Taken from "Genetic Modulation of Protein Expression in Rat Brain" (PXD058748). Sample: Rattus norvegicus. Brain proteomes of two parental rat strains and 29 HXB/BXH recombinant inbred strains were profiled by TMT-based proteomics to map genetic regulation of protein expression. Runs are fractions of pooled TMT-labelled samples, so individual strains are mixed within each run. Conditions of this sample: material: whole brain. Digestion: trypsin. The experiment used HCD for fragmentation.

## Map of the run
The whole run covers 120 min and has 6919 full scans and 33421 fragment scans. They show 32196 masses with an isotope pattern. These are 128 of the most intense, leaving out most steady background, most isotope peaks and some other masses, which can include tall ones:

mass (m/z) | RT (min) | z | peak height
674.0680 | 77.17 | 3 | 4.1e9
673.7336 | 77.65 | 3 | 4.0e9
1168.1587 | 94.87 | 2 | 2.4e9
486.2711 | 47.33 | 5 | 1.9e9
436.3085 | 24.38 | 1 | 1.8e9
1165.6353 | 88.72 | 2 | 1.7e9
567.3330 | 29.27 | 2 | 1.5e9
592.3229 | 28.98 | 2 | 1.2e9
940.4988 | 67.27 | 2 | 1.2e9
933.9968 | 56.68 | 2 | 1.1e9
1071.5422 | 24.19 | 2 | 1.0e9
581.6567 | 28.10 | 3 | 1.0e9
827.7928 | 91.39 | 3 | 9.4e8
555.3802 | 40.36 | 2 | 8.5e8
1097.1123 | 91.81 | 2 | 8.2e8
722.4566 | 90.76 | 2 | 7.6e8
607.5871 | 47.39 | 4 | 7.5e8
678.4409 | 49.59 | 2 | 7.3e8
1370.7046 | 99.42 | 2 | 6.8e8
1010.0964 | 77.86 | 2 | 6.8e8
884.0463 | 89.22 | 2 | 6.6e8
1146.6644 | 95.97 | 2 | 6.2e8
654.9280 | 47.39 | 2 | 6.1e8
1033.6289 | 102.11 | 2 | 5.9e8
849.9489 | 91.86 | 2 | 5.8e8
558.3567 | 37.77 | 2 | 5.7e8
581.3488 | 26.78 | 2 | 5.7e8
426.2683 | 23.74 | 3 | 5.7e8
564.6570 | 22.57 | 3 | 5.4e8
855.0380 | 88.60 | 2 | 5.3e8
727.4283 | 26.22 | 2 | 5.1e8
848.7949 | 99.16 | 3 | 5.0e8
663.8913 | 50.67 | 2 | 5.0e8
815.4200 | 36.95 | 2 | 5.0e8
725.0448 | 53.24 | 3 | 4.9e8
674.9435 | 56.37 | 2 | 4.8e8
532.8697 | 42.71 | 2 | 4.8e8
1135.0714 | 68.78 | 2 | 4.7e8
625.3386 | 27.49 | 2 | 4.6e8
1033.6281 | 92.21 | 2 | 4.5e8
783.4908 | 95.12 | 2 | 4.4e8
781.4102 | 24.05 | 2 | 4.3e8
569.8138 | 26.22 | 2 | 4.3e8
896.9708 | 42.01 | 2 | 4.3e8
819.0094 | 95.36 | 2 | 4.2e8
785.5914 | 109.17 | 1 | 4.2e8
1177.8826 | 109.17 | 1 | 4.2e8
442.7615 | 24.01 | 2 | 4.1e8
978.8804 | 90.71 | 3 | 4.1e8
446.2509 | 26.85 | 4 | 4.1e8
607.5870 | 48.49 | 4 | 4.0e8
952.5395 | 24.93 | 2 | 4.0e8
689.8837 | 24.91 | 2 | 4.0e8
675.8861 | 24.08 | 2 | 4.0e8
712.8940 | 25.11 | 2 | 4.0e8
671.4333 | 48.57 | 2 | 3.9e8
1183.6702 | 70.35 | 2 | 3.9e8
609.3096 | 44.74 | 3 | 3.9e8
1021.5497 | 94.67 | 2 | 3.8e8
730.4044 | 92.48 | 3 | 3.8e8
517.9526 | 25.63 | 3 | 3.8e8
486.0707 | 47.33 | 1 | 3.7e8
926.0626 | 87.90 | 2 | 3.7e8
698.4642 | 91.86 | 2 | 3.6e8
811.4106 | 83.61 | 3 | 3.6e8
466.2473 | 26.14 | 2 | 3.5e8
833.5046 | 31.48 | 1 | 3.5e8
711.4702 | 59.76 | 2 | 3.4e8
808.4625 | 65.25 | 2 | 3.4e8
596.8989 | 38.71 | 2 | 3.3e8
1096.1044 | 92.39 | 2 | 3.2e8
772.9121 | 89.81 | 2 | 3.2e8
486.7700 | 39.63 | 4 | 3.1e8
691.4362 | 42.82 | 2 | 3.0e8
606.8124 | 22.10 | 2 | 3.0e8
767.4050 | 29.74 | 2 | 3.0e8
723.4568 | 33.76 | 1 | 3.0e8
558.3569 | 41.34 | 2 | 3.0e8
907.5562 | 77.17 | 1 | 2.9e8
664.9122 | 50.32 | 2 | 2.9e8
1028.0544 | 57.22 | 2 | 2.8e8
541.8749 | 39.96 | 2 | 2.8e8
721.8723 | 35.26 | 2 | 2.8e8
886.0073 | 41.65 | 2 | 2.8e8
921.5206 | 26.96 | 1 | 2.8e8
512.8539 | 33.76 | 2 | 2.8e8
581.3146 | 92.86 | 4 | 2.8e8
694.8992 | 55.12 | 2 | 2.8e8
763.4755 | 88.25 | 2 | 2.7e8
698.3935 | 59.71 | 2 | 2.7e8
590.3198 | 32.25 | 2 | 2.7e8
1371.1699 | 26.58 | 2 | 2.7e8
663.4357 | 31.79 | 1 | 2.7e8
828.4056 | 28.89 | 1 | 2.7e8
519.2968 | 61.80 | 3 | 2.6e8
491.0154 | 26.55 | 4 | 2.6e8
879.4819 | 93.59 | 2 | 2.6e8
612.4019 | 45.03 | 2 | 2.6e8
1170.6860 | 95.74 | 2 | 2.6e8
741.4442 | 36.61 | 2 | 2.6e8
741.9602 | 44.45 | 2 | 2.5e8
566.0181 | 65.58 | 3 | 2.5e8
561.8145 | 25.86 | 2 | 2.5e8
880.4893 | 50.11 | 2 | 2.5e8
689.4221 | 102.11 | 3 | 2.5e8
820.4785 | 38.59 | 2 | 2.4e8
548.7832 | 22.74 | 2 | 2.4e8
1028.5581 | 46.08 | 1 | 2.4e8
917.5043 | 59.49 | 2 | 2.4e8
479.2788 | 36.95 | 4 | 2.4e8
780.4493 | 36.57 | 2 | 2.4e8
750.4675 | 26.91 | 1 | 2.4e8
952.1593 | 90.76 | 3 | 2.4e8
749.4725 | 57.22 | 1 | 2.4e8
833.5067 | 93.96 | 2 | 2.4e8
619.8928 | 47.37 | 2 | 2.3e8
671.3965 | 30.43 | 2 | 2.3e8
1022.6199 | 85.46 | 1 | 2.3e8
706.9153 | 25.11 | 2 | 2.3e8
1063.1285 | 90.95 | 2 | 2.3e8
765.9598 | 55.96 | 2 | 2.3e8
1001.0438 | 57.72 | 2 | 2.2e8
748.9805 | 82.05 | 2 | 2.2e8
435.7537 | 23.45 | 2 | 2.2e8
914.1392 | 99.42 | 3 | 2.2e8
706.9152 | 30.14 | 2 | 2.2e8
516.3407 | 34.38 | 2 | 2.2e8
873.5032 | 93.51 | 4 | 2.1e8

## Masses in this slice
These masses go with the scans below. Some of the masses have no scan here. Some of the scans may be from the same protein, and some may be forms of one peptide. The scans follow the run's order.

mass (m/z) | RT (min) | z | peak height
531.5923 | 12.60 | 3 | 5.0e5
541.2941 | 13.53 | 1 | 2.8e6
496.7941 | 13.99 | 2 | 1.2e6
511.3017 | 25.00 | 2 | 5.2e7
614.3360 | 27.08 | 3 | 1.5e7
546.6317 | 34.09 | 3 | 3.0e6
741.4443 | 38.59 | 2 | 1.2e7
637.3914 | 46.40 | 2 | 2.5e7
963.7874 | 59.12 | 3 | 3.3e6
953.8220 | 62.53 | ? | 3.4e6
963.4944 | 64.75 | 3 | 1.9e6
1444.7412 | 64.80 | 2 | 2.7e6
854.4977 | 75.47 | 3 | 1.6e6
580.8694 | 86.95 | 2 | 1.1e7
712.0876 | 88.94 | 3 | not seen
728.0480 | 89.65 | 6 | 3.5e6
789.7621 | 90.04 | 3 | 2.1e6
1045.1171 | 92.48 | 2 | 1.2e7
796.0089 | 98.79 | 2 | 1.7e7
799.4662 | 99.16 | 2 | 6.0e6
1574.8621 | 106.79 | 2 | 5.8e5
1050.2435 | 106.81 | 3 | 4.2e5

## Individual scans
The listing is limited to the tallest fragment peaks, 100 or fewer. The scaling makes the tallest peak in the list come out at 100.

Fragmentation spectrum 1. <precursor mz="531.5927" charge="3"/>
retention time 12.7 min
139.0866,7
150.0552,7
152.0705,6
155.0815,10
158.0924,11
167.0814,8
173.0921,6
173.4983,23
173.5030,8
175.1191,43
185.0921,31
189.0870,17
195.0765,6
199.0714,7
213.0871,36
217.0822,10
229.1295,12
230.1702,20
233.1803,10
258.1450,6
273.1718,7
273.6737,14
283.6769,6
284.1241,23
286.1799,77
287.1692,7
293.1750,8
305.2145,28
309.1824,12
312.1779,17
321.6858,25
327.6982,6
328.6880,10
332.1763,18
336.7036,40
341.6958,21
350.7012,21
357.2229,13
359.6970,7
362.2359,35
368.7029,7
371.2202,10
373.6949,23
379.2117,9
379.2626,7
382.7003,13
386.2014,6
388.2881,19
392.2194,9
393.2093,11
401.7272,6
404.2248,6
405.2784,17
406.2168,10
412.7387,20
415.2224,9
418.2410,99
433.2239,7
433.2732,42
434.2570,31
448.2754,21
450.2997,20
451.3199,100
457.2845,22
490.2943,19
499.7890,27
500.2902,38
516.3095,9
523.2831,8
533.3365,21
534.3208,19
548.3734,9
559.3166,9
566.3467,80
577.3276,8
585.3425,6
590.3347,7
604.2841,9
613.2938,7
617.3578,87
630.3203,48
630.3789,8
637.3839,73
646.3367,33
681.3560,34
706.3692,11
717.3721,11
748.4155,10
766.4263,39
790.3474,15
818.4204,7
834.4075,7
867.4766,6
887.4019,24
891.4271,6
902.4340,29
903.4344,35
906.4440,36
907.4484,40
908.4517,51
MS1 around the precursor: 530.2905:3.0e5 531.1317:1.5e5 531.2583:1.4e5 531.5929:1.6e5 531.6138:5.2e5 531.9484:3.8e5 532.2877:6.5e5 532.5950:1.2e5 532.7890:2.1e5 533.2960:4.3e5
Ions assigned:
- y1, 175.12
- y2, 312.18
- y4, 604.28
- y6, 790.35
- y7, 887.40
- b1, 362.24
- b2, 490.29
- b3, 577.33
- b4, 706.37
- y1-NH3, 158.09
- b3-H2O, 559.32
- intact tag, 305.21
Proposed peptide: (tmtpro)-GQSEPGEYEHR, 90%

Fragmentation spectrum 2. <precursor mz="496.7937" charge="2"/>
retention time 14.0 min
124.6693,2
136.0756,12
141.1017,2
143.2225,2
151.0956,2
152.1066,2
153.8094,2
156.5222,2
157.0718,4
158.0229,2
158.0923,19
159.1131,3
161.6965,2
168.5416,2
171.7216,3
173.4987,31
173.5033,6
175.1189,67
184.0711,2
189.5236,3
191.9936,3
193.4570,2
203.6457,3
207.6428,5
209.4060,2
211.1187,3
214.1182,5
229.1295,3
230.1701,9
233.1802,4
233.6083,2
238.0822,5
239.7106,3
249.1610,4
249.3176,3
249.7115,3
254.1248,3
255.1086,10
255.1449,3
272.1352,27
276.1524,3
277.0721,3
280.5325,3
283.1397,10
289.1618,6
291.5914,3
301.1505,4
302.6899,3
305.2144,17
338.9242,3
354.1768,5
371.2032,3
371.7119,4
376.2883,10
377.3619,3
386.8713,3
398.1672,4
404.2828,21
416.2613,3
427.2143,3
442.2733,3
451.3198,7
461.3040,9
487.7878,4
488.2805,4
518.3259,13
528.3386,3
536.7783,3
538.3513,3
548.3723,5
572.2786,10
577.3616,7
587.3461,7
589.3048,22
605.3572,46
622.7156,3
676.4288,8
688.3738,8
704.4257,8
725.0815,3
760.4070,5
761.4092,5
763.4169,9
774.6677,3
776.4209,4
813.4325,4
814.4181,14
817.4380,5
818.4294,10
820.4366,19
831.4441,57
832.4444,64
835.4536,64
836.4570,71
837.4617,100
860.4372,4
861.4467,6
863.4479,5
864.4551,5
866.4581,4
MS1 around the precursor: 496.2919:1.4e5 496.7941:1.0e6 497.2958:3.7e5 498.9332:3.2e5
Ions assigned:
- y1, 175.12
- y2, 289.16
- y6, 589.30
- b1, 404.28
- b2, 461.30
- b3, 518.33
- b4, 605.36
- b5, 704.43
- y1-NH3, 158.09
- y2-NH3, 272.14
- y3-NH3, 371.20
- y4-H2O^2, 229.13
- y6-NH3, 572.28
- b4-H2O, 587.35
- a1, 376.29
- a4, 577.36
- a5, 676.43
- parent-H2O^2, 487.79
- parent-NH3^2, 488.28
- internal SVN-H2O, 283.14
- internal SVN, 301.15
- intact tag, 305.21
Proposed peptide: (tmtpro)-VGGSVNR, 95%

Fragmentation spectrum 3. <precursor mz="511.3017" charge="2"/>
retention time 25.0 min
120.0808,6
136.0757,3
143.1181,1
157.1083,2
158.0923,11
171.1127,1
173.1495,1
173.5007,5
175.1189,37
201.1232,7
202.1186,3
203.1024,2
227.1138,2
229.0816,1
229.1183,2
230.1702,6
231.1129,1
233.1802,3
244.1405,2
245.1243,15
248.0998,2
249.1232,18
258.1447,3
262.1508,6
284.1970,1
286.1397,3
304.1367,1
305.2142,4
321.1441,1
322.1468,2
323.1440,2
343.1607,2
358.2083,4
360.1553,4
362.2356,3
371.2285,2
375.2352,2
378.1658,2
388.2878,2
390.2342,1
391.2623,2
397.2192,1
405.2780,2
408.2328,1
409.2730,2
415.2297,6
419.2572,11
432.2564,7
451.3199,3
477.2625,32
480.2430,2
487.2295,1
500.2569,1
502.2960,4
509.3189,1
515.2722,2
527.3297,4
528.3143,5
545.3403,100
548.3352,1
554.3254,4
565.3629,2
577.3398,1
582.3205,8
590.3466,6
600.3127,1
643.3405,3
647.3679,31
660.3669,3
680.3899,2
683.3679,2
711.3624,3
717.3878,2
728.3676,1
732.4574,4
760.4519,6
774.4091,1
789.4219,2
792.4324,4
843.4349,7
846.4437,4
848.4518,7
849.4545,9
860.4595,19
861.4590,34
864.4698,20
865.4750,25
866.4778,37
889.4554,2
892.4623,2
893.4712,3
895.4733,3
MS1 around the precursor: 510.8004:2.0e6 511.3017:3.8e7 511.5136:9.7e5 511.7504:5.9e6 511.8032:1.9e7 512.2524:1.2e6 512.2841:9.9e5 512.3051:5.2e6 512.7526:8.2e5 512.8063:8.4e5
Ions assigned:
- y1, 175.12
- y2, 262.15
- y3, 375.24
- y4, 432.26
- y5, 545.34
- y6, 660.37
- b1, 362.24
- b2, 477.26
- b3, 590.35
- b4, 647.37
- b5, 760.45
- y1-H2O, 157.11
- y1-NH3, 158.09
- y2-H2O, 244.14
- y2-NH3, 245.12
- y3-NH3, 358.21
- y4-NH3, 415.23
- y5-H2O, 527.33
- y5-NH3, 528.31
- y6-NH3, 643.34
- a5, 732.46
- parent-H2O^2, 502.30
- internal LG-CO, 143.12
- internal LG, 171.11
- internal LS, 201.12
- internal DL, 229.12
- internal GLS, 258.14
- internal LGL, 284.20
- internal DLG, 286.14
- internal LGLS, 371.23
- intact tag, 305.21
Proposed peptide: (tmtpro)-GDLGLSR, 50%; alternatively (tmtpro)-GDIGLSR, 50%
These differ only by I and L, which have the same mass.

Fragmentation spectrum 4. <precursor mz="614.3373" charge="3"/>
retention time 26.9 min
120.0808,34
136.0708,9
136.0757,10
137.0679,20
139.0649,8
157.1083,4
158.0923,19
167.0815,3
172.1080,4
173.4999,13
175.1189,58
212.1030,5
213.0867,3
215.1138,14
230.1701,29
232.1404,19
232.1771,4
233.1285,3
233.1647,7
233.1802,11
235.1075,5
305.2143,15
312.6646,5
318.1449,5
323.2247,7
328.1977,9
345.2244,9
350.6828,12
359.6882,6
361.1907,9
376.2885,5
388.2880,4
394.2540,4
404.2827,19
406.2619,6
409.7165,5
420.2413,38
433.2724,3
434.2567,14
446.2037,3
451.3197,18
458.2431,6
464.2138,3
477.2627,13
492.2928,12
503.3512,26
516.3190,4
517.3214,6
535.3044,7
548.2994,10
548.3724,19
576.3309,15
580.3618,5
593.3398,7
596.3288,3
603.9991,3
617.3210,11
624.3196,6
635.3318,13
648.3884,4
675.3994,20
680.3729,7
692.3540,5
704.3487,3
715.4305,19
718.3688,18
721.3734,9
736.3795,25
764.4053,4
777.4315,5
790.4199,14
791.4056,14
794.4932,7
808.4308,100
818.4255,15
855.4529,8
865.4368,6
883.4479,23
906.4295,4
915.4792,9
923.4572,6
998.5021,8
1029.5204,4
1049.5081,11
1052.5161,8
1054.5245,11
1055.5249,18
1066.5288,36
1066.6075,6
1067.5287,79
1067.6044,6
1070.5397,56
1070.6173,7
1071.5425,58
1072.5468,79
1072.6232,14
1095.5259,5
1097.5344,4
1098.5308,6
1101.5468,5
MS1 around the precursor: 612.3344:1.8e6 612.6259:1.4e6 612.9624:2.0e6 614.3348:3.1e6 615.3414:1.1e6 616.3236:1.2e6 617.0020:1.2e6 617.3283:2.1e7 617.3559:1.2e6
Ions assigned:
- y1, 175.12
- y5, 624.32
- y5^2, 312.66
- y6, 721.37
- y6^2, 361.19
- y7, 818.43
- y7^2, 409.72
- y8, 915.48
- y8^2, 458.24
- y9, 1029.52
- b1, 404.28
- b2, 503.35
- b4, 715.43
- y1-H2O, 157.11
- y1-NH3, 158.09
- y6-NH3, 704.35
- a1, 376.29
- intact tag, 305.21
Proposed peptide: (tmtpro)-VVPDPNPPPPQSHR, 99%

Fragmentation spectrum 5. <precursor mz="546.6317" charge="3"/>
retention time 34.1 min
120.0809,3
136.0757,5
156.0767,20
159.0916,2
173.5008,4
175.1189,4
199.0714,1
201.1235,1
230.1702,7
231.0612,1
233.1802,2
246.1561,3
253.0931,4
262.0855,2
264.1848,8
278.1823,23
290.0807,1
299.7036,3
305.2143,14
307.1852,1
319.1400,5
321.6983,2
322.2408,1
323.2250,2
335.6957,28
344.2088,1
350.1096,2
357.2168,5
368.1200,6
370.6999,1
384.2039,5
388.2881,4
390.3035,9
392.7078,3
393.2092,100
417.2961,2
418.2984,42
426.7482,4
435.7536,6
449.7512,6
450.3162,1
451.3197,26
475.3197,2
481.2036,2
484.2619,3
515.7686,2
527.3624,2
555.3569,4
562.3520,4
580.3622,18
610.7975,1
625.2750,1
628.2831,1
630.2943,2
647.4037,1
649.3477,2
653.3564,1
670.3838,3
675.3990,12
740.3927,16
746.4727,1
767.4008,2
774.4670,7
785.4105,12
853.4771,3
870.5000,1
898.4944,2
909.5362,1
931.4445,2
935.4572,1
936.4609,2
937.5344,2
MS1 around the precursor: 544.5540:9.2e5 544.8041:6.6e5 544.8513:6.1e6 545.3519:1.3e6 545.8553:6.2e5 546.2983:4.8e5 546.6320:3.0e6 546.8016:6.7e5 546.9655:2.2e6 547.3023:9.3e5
Ions assigned:
- y1, 451.32
- y2, 580.36
- y3, 740.39
- y3^2, 370.70
- y4, 853.48
- y7^2, 610.80
- b1, 418.30
- b2, 555.36
- b2^2, 278.18
- b3, 670.38
- b3^2, 335.70
- b4, 785.41
- b4^2, 393.21
- b5, 898.49
- b5^2, 449.75
- y2-H2O, 562.35
- b4-H2O, 767.40
- b4-H2O^2, 384.20
- a1, 390.30
- a2, 527.36
- a5, 870.50
- internal DD, 231.06
- internal HD, 253.09
- internal C(cam)E-CO, 262.09
- internal C(cam)E, 290.08
- internal HDD, 368.12
- internal HDDL, 481.20
- intact tag, 305.21
Proposed peptide: (tmtpro)-LHDDLC(cam)EK(tmtpro), 99%

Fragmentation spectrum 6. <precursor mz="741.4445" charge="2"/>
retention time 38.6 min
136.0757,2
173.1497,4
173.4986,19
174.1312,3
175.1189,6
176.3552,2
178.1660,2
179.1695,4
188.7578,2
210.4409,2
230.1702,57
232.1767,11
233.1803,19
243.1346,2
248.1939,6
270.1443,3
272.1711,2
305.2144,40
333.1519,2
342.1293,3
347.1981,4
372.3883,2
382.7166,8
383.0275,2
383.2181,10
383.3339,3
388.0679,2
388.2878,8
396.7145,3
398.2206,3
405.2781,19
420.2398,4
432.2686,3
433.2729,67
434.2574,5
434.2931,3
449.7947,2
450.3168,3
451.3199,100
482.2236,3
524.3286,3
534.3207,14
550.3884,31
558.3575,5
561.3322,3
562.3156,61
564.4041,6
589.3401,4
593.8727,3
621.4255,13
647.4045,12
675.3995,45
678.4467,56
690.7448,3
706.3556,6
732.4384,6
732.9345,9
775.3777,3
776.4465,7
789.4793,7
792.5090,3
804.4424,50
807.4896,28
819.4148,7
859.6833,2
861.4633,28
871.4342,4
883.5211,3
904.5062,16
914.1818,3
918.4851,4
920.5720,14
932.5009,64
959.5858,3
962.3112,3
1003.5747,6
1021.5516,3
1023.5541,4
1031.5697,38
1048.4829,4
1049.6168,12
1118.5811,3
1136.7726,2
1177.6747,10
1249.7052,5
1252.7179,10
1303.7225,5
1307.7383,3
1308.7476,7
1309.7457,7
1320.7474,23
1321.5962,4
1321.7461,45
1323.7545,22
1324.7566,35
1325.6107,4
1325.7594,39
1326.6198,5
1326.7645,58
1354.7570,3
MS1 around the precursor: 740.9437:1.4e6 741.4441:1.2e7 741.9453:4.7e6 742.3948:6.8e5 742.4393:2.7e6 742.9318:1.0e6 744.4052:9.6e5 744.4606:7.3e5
Ions assigned:
- y1, 451.32
- y2, 564.40
- y3, 678.45
- y4, 807.49
- y5, 920.57
- y6, 1049.62
- b1, 433.27
- b2, 562.32
- b3, 675.40
- b4, 804.44
- b5, 918.49
- b6, 1031.57
- y1-NH3, 434.29
- y4-H2O, 789.48
- a1, 405.28
- a2, 534.32
- a3, 647.40
- a4, 776.45
- a6, 1003.57
- parent-H2O^2, 732.44
- parent-NH3^2, 732.93
- internal EL, 243.13
- intact tag, 305.21
Proposed peptide: (tmtpro)-QELENLK(tmtpro), 99%

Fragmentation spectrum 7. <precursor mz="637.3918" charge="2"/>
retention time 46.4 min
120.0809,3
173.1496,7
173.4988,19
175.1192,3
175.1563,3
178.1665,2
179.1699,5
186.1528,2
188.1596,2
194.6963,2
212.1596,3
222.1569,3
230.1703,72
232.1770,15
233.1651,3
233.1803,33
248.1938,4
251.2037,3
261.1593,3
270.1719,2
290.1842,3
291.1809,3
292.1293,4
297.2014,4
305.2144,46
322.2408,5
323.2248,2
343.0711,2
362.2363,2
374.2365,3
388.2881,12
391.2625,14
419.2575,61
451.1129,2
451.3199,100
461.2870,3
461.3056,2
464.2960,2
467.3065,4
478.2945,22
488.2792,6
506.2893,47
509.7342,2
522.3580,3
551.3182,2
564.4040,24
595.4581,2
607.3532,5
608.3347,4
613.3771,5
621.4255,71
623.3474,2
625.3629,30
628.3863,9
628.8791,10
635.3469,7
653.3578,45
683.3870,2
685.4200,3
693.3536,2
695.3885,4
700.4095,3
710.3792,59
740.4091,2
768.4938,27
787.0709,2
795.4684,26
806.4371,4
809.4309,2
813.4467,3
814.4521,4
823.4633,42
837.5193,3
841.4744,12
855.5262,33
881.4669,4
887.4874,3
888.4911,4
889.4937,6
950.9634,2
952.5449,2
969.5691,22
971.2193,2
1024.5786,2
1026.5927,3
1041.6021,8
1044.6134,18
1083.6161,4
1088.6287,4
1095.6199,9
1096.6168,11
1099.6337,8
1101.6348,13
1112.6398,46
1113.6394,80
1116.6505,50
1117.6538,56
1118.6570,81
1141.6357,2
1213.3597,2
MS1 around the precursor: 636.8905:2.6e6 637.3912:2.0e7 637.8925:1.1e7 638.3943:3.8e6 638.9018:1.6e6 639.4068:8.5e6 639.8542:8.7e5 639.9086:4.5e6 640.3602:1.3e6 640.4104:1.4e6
Ions assigned:
- y1, 451.32
- y2, 564.40
- y3, 621.43
- y4, 768.49
- y5, 855.53
- b1, 362.24
- b2, 419.26
- b3, 506.29
- b4, 653.36
- b5, 710.38
- b6, 823.46
- y5-H2O, 837.52
- b3-H2O, 488.28
- b4-H2O, 635.35
- a2, 391.26
- a3, 478.29
- a4, 625.36
- a6, 795.47
- parent-H2O^2, 628.39
- parent-NH3^2, 628.88
- internal GSF, 292.13
- Imm-F, 120.08
- intact tag, 305.21
Proposed peptide: (tmtpro)-GGSFGLK(tmtpro), 70%; alternatively anything else, 30%

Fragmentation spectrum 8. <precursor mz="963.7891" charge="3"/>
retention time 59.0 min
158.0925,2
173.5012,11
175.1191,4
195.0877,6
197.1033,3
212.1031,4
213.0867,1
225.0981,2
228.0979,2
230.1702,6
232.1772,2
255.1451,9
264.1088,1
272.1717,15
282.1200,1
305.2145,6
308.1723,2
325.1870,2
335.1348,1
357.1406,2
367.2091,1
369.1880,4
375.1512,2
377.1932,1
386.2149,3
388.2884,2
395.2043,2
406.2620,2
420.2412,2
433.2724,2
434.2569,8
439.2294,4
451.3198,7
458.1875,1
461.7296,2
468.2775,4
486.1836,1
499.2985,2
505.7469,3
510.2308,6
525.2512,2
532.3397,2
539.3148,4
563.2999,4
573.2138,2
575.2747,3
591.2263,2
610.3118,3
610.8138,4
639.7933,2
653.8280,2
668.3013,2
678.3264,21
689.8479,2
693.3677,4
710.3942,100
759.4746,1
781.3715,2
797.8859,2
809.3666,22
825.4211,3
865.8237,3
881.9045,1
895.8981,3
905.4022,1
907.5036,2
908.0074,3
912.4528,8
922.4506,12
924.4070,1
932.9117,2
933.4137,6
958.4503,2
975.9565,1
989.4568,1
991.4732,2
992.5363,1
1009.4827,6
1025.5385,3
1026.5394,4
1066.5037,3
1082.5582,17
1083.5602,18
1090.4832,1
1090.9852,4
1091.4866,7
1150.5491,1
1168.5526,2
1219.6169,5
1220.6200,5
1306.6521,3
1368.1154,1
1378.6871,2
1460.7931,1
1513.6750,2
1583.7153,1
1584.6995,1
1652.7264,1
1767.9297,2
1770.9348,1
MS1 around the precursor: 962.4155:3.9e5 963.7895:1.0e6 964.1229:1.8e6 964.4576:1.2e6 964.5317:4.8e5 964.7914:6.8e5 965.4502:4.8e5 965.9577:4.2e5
Ions assigned:
- y1, 175.12
- y2, 272.17
- y3, 386.21
- y4, 499.30
- y6, 710.39
- y7, 825.42
- y8, 912.45
- y9, 1025.54
- y10, 1082.56
- y11, 1219.62
- y11^2, 610.31
- y12, 1306.65
- y12^2, 653.83
- b1, 434.26
- b2, 563.30
- b3, 678.33
- b4, 809.37
- b5, 922.45
- b6, 1009.48
- b7, 1066.50
- b12, 1583.72
- b15^2, 932.91
- b16^2, 989.46
- b18^2, 1090.48
- y1-NH3, 158.09
- y2-NH3, 255.15
- y3-NH3, 369.19
- y6-NH3, 693.37
- b6-H2O, 991.47
- b13-H2O, 1652.73
- a1, 406.26
- a4, 781.37
- internal HG, 195.09
- internal SH-CO, 197.10
- internal PN, 212.10
- internal DP, 213.09
- internal SH, 225.10
- internal SHG-H2O, 264.11
- internal SHG, 282.12
- internal HGL, 308.17
- internal PNL, 325.19
- internal SGTE, 375.15
- internal SHGL, 395.20
- internal PNLN, 439.23
- intact tag, 305.21
- y9+i, 1026.54
- y10+i, 1083.56
- y11+i, 1220.62
Proposed peptide: (tmtpro)-EEDMLSGTETDASHGLSDPNLNPR, 99%

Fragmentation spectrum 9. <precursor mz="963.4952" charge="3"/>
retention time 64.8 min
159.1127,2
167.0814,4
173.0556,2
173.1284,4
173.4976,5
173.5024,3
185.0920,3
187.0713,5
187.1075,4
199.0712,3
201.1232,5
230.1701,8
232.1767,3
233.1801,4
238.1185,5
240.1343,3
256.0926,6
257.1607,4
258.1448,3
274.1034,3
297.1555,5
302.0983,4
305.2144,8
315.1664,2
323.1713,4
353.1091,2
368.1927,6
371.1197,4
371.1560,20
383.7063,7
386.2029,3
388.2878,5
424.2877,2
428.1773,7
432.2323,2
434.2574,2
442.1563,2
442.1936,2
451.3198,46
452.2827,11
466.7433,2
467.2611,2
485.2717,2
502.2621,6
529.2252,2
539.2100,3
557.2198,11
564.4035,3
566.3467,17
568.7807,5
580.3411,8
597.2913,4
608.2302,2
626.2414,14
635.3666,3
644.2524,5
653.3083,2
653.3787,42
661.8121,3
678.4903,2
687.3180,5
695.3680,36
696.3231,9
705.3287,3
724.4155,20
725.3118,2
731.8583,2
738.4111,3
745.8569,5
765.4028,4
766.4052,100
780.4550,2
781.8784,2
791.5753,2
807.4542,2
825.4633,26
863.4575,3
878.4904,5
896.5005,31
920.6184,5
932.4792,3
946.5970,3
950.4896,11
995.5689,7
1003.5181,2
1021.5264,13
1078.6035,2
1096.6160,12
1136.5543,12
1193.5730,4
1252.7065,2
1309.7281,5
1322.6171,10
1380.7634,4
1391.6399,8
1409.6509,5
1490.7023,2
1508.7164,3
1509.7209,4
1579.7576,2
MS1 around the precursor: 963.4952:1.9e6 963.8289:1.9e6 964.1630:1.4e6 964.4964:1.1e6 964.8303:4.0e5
Ions assigned:
- y1, 451.32
- y2, 566.35
- y3, 653.38
- y4, 724.42
- y5, 825.46
- y6, 896.50
- y7, 995.57
- y8, 1096.62
- y10, 1252.71
- y11, 1309.73
- y12, 1380.76
- b1, 452.28
- b2, 580.34
- b3, 695.37
- b4, 766.41
- b5, 863.46
- b6, 950.49
- b7, 1021.53
- b8, 1136.55
- b9, 1193.57
- b10, 1322.62
- b11, 1409.65
- b12, 1508.72
- b13, 1579.76
- y3-H2O, 635.37
- y5-H2O, 807.45
- y6-H2O, 878.49
- y8-H2O, 1078.60
- b6-H2O, 932.48
- b7-H2O, 1003.52
- b11-H2O, 1391.64
- b12-H2O, 1490.70
- a1, 424.29
- a4, 738.41
- internal SV-CO, 159.11
- internal PS-H2O, 167.08
- internal DG, 173.06
- internal VT-CO, 173.13
- internal PS, 185.09
- internal DA, 187.07
- internal SV, 187.11
- internal VT, 201.12
- internal SVA-H2O, 240.13
- internal SAD-H2O, 256.09
- internal SVA, 258.14
- internal SAD, 274.10
- internal DGE, 302.10
- internal SVAG, 315.17
- internal DAPS, 371.16
- internal PSADG, 428.18
- internal PSADGE, 557.22
- intact tag, 305.21
- b12+i, 1509.72
Proposed peptide: (tmtpro)-FQDAPSADGESVAGGVTVATASDK(tmtpro), 99%

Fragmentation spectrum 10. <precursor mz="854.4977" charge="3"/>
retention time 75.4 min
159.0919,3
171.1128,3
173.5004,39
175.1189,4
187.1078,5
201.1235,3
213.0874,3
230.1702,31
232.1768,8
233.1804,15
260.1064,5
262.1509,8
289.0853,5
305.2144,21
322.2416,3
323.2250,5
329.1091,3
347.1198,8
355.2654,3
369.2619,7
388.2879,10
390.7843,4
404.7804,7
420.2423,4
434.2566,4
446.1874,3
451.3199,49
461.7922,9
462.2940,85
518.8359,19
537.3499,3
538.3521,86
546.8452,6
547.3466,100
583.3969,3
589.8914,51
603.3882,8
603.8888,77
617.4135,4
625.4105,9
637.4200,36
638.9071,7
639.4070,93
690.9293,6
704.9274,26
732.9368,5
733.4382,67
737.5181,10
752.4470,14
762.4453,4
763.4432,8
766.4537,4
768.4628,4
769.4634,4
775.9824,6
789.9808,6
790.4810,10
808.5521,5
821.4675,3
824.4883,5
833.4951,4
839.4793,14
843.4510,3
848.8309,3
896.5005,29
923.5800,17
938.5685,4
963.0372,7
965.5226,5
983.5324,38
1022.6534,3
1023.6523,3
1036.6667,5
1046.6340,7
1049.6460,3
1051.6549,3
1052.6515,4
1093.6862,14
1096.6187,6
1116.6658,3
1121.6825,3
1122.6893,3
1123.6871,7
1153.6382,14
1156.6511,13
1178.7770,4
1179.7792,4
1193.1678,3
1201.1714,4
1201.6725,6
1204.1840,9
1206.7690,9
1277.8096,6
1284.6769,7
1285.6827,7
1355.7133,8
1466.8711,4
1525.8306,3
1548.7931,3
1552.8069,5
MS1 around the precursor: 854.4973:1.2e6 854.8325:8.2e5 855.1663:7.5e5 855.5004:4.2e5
Ions assigned:
- y1, 451.32
- y2, 538.35
- y3, 637.42
- y4, 752.45
- y5, 839.48
- y5^2, 420.24
- y6, 896.50
- y7, 983.53
- y8, 1096.62
- y9, 1153.64
- y10, 1284.68
- y11, 1355.71
- y13, 1525.83
- b1, 737.52
- b1^2, 369.26
- b2, 808.55
- b2^2, 404.78
- b3, 923.58
- b3^2, 462.29
- b4, 1036.67
- b4^2, 518.84
- b5, 1093.69
- b5^2, 547.35
- b6, 1206.77
- b6^2, 603.89
- b7, 1277.81
- b7^2, 639.41
- b8^2, 704.93
- b9^2, 733.44
- b10^2, 789.98
- b11^2, 833.50
- b14^2, 963.04
- y5-H2O, 821.47
- y7-H2O, 965.52
- b11-H2O^2, 824.49
- a6, 1178.78
- internal IG, 171.11
- internal VS, 187.11
- internal IS, 201.12
- internal AMG, 260.11
- internal SGSD, 347.12
- intact tag, 305.21
- b10^2+i, 790.48
- a6+i, 1179.78
- y10+i, 1285.68
Proposed peptide: (tmtpro)-K(tmtpro)ADIGIAMGISGSDVSK(tmtpro), 99%

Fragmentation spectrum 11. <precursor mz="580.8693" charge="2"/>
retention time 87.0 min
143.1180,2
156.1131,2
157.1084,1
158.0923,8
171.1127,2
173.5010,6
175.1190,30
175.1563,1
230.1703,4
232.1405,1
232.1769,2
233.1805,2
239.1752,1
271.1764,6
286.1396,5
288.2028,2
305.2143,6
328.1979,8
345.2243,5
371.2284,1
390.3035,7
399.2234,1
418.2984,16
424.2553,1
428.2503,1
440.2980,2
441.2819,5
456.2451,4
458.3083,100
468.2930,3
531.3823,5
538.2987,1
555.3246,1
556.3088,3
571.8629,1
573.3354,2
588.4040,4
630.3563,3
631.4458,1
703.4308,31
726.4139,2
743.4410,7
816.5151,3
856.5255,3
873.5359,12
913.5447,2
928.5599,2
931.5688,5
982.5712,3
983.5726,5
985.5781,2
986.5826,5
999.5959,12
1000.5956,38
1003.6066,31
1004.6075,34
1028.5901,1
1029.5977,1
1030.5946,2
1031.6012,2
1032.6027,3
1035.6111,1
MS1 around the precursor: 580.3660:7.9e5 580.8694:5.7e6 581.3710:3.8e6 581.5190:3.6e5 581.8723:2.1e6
Ions assigned:
- y1, 175.12
- y2, 288.20
- y3, 345.22
- y4, 458.31
- y5, 573.34
- y6, 630.36
- y7, 743.44
- b1, 418.30
- b2, 531.38
- b3, 588.40
- b4, 703.43
- b5, 816.52
- b6, 873.54
- y1-H2O, 157.11
- y1-NH3, 158.09
- y2-NH3, 271.18
- y3-NH3, 328.20
- y4-H2O, 440.30
- y4-NH3, 441.28
- y5-H2O, 555.32
- y5-NH3, 556.31
- y7-NH3, 726.41
- a1, 390.30
- parent-H2O^2, 571.86
- internal LG-CO, 143.12
- internal LG, 171.11
- internal LGD, 286.14
- internal LGDL, 399.22
- intact tag, 305.21
Proposed peptide: (tmtpro)-LLGDLGLR, 99%

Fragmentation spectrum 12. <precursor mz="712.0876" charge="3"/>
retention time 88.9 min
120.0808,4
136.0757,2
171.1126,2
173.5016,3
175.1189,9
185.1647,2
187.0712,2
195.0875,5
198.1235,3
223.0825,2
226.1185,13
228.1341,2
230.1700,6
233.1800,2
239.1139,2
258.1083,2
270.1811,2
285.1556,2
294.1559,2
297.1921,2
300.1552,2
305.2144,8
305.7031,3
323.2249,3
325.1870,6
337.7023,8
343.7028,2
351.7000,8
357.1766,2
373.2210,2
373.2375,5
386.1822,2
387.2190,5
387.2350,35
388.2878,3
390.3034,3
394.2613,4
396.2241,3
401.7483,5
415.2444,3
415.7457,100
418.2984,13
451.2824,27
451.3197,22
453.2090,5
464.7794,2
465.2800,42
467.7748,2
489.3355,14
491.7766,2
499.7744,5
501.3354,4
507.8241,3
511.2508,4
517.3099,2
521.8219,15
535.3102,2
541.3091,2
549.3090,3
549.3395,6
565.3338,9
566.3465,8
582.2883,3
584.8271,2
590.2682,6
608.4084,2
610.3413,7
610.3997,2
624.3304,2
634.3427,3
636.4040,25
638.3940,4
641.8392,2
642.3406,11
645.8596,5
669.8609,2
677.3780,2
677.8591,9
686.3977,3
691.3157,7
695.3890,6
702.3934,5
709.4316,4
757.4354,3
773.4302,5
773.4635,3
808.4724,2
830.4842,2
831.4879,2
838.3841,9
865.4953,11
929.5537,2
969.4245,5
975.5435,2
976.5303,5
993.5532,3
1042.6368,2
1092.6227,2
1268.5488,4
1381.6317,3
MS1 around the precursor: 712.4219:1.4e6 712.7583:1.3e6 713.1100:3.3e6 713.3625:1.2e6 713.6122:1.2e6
Ions assigned:
- y1, 451.32
- y2, 566.35
- y3, 695.39
- y4, 808.47
- y5, 865.50
- y6, 993.55
- y7, 1092.62
- y12^3, 549.31
- b1, 418.30
- b2, 489.34
- b3, 636.40
- b4, 773.46
- b4^2, 387.24
- b5, 830.48
- b5^2, 415.75
- b6, 929.55
- b6^2, 465.28
- b7, 1042.64
- b7^2, 521.82
- y3-H2O, 677.38
- y4-NH3^2, 396.22
- y6-H2O, 975.54
- y6-NH3, 976.53
- a1, 390.30
- a3, 608.41
- internal GL, 171.11
- internal HG, 195.09
- internal VQ, 228.13
- internal GVL, 270.18
- internal VQG, 285.16
- internal HGV, 294.16
- internal GLE, 300.16
- Imm-F, 120.08
- intact tag, 305.21
- b5+i, 831.49
Proposed peptide: (tmtpro)-LAFHGVLVQGLEDK(tmtpro), 99%

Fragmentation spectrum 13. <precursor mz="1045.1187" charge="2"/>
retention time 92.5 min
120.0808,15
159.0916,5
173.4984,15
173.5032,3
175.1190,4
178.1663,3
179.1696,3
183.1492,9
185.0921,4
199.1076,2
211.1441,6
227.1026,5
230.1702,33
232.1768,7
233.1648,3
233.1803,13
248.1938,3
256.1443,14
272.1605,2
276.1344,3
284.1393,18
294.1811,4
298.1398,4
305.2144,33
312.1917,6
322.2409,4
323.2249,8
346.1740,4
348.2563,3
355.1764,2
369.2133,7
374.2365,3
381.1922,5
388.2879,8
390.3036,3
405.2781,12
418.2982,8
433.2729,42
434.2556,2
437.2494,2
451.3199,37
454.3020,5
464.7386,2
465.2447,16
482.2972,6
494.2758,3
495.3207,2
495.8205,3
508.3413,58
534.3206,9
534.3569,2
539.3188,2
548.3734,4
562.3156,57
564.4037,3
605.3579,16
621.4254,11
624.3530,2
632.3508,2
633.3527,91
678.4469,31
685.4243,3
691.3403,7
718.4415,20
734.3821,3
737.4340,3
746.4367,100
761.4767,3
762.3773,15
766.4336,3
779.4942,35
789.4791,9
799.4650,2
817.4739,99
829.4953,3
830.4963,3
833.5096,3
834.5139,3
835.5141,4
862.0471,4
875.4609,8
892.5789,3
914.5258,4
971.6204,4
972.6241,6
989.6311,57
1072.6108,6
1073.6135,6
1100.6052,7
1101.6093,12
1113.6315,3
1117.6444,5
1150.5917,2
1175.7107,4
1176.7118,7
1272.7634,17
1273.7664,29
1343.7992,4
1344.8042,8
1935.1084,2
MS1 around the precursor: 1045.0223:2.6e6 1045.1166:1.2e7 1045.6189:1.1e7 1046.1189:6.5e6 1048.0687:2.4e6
Ions assigned:
- y1, 451.32
- y2, 508.34
- y3, 621.43
- y4, 678.45
- y5, 779.49
- y6, 892.58
- y7, 989.63
- y7^2, 495.32
- y8, 1175.71
- y9, 1272.76
- y10, 1343.80
- b1, 433.27
- b2, 562.32
- b3, 633.35
- b4, 746.44
- b5, 817.47
- b6, 914.53
- b7, 1100.61
- y5-H2O, 761.48
- y7-H2O, 971.62
- b5-H2O, 799.47
- a1, 405.28
- a2, 534.32
- a3, 605.36
- a4, 718.44
- a5, 789.48
- a7, 1072.61
- internal PI-CO, 183.15
- internal PI, 211.14
- internal PW-CO, 256.14
- internal ITG, 272.16
- internal PW, 284.14
- internal PIT-H2O, 294.18
- internal PIT, 312.19
- internal APW, 355.18
- internal PITG, 369.21
- internal PWP, 381.19
- internal PITGL, 482.30
- internal PWPI, 494.28
- internal PITGLG, 539.32
- Imm-W, 159.09
- intact tag, 305.21
- y7^2+i, 495.82
- a7+i, 1073.61
Proposed peptide: (tmtpro)-QEALAPWPITGLGK(tmtpro), 99%

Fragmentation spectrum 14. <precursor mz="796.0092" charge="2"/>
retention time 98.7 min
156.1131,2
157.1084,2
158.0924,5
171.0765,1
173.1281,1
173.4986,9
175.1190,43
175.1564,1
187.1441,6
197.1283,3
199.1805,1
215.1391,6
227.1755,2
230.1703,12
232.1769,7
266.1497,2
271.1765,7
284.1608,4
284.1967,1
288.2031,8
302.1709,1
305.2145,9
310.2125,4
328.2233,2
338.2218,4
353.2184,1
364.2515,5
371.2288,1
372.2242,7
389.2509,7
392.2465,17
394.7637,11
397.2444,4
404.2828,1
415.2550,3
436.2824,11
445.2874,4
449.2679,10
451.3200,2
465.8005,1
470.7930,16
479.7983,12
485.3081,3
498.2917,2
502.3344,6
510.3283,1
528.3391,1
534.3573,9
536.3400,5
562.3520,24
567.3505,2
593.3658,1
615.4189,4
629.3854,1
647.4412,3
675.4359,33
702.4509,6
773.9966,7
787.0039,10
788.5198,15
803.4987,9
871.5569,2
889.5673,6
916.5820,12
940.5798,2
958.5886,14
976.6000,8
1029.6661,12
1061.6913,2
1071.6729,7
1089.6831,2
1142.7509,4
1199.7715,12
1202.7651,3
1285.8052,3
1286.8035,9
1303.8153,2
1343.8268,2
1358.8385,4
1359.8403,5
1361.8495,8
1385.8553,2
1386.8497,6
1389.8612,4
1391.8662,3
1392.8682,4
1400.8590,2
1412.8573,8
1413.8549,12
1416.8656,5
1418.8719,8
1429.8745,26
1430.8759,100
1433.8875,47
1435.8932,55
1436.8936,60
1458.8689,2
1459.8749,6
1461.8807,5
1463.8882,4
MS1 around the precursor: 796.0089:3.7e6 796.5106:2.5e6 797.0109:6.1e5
Ions assigned:
- y1, 175.12
- y2, 288.20
- y3, 389.25
- y4, 502.33
- y5, 615.42
- y6, 702.45
- y7, 803.50
- y8, 916.58
- y9, 1029.67
- y10, 1142.75
- y11, 1199.77
- b1, 392.25
- b2, 449.27
- b3, 562.35
- b4, 675.44
- b5, 788.52
- b6, 889.57
- b7, 976.60
- b8, 1089.68
- b9, 1202.77
- b10, 1303.82
- y1-H2O, 157.11
- y1-NH3, 158.09
- y2-NH3, 271.18
- y3-NH3, 372.22
- y4-NH3, 485.31
- b6-H2O, 871.56
- b7-H2O, 958.59
- b8-H2O, 1071.67
- b10-H2O, 1285.81
- a1, 364.25
- a3, 534.36
- a4, 647.44
- a8, 1061.69
- parent-H2O^2, 787.00
- internal LTS-H2O, 284.16
- internal GLL, 284.20
- internal LTS, 302.17
- internal LLT-H2O, 310.21
- internal LLT, 328.22
- internal LLTS, 415.26
- intact tag, 305.21
Proposed peptide: (tmtpro)-SGLLLTSILTLR, 99%

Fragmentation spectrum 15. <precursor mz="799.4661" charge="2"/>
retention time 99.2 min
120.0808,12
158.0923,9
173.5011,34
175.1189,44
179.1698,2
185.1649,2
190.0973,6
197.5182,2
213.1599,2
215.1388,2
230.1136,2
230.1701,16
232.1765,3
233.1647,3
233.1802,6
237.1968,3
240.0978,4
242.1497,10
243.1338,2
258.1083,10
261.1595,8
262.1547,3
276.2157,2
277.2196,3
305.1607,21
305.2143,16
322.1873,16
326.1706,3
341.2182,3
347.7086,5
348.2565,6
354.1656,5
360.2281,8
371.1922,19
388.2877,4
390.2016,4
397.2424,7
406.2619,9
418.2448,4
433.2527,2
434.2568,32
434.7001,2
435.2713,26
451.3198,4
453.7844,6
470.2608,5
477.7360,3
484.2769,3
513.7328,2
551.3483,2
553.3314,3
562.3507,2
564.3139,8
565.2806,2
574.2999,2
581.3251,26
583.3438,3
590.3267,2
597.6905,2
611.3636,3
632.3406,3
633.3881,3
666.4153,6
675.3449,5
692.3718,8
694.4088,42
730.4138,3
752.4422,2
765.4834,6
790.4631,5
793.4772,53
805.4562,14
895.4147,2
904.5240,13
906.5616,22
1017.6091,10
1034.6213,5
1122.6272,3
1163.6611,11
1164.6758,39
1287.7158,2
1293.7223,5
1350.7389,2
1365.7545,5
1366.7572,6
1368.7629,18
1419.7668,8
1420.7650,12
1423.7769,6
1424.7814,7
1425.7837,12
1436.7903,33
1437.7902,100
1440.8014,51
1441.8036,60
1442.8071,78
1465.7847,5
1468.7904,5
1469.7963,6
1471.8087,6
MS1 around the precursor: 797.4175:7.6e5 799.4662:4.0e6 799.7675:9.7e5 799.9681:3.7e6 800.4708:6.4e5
Ions assigned:
- y1, 175.12
- y2, 322.19
- y3, 435.27
- y4, 564.31
- y5, 692.37
- y6, 805.46
- y7, 904.52
- y8, 1017.61
- y9, 1164.68
- b1, 434.26
- b2, 581.33
- b3, 694.41
- b4, 793.48
- b5, 906.56
- b6, 1034.62
- b7, 1163.66
- y1-NH3, 158.09
- y2-NH3, 305.16
- y3-NH3, 418.24
- y5-NH3, 675.34
- a1, 406.26
- a2, 553.33
- a3, 666.42
- a4, 765.48
- parent-H2O^2, 790.46
- internal VLQ, 341.22
- internal FLV, 360.23
- internal LQE, 371.19
- internal EIF, 390.20
- internal VLQE, 470.26
- internal LQEI, 484.28
- Imm-F, 120.08
- intact tag, 305.21
Proposed peptide: (tmtpro)-EFLVLQEIFR, 99%

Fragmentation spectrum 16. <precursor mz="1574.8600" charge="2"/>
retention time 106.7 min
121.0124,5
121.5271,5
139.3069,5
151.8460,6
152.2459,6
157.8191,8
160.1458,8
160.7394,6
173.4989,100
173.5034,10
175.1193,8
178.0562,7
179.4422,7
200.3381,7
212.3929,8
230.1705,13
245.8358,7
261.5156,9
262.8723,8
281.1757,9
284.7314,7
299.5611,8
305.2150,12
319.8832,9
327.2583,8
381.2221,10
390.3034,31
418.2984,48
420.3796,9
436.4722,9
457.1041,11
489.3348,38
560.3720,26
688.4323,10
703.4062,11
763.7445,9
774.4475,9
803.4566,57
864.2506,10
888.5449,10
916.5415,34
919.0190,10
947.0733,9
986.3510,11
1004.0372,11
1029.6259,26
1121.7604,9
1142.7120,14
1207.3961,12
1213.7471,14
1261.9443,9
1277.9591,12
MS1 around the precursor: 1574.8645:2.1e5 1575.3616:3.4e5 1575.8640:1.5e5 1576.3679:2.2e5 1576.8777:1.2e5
Ions assigned:
- y1, 175.12
- y7, 703.41
- y8, 774.45
- b1, 418.30
- b2, 489.33
- b3, 560.37
- b4, 688.43
- b5, 803.46
- b6, 916.54
- b7, 1029.63
- b8, 1142.71
- b9, 1213.75
- a1, 390.30
- a6, 888.54
- intact tag, 305.22
Proposed peptide: (tmtpro)-IAAQDLLLAVATDFQNESAVALATAATR, 90%

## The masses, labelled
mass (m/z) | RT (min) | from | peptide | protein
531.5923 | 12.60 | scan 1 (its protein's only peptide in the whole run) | (tmtpro)-GQSEPGEYEHR | Mcam (rests on one peptide)
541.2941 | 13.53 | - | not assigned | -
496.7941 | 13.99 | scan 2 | (tmtpro)-VGGSVNR | Heatr5b
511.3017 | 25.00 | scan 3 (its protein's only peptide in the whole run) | (tmtpro)-GDLGLSR (I or L uncertain) | Nsd1 (rests on one peptide)
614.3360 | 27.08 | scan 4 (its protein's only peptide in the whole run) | (tmtpro)-VVPDPNPPPPQSHR | Errfi1 (rests on one peptide)
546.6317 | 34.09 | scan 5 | (tmtpro)-LHDDLC(cam)EK(tmtpro) | Lrrc47
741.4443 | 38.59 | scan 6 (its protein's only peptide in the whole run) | (tmtpro)-QELENLK(tmtpro) | Cnot10 (rests on one peptide)
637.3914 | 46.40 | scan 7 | (tmtpro)-GGSFGLK(tmtpro) (uncertain) | -
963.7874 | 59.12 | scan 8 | (tmtpro)-EEDMLSGTETDASHGLSDPNLNPR | Lrrc47
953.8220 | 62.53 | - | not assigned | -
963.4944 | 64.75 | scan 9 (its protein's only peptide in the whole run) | (tmtpro)-FQDAPSADGESVAGGVTVATASDK(tmtpro) | Cast (rests on one peptide)
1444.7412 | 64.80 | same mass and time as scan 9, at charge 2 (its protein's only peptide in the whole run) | (tmtpro)-FQDAPSADGESVAGGVTVATASDK(tmtpro) | Cast (rests on one peptide)
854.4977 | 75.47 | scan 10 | (tmtpro)-K(tmtpro)ADIGIAMGISGSDVSK(tmtpro) | Atp1a2
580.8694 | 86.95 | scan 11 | (tmtpro)-LLGDLGLR | Mag
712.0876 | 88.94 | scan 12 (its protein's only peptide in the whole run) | (tmtpro)-LAFHGVLVQGLEDK(tmtpro) | Eefsec (rests on one peptide)
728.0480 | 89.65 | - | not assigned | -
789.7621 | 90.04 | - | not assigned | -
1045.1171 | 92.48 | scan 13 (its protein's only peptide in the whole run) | (tmtpro)-QEALAPWPITGLGK(tmtpro) | Tmem245 (rests on one peptide)
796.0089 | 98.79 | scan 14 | (tmtpro)-SGLLLTSILTLR | Mag
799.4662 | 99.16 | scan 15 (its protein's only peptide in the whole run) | (tmtpro)-EFLVLQEIFR | Micu3 (rests on one peptide)
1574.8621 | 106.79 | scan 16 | (tmtpro)-IAAQDLLLAVATDFQNESAVALATAATR | Ipo9
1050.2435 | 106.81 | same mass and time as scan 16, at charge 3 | (tmtpro)-IAAQDLLLAVATDFQNESAVALATAATR | Ipo9

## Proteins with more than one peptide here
- Scans 5 and 8: 2 peptides of Leucine rich repeat containing 47 (Lrrc47, F1LT49). These scans cover residues 381-388 and 534-557 of its 601 residues.
- Scans 11 and 14: 2 peptides of Myelin-associated glycoprotein (Mag, P07722). These scans cover residues 91-98 and 466-477 of its 626 residues.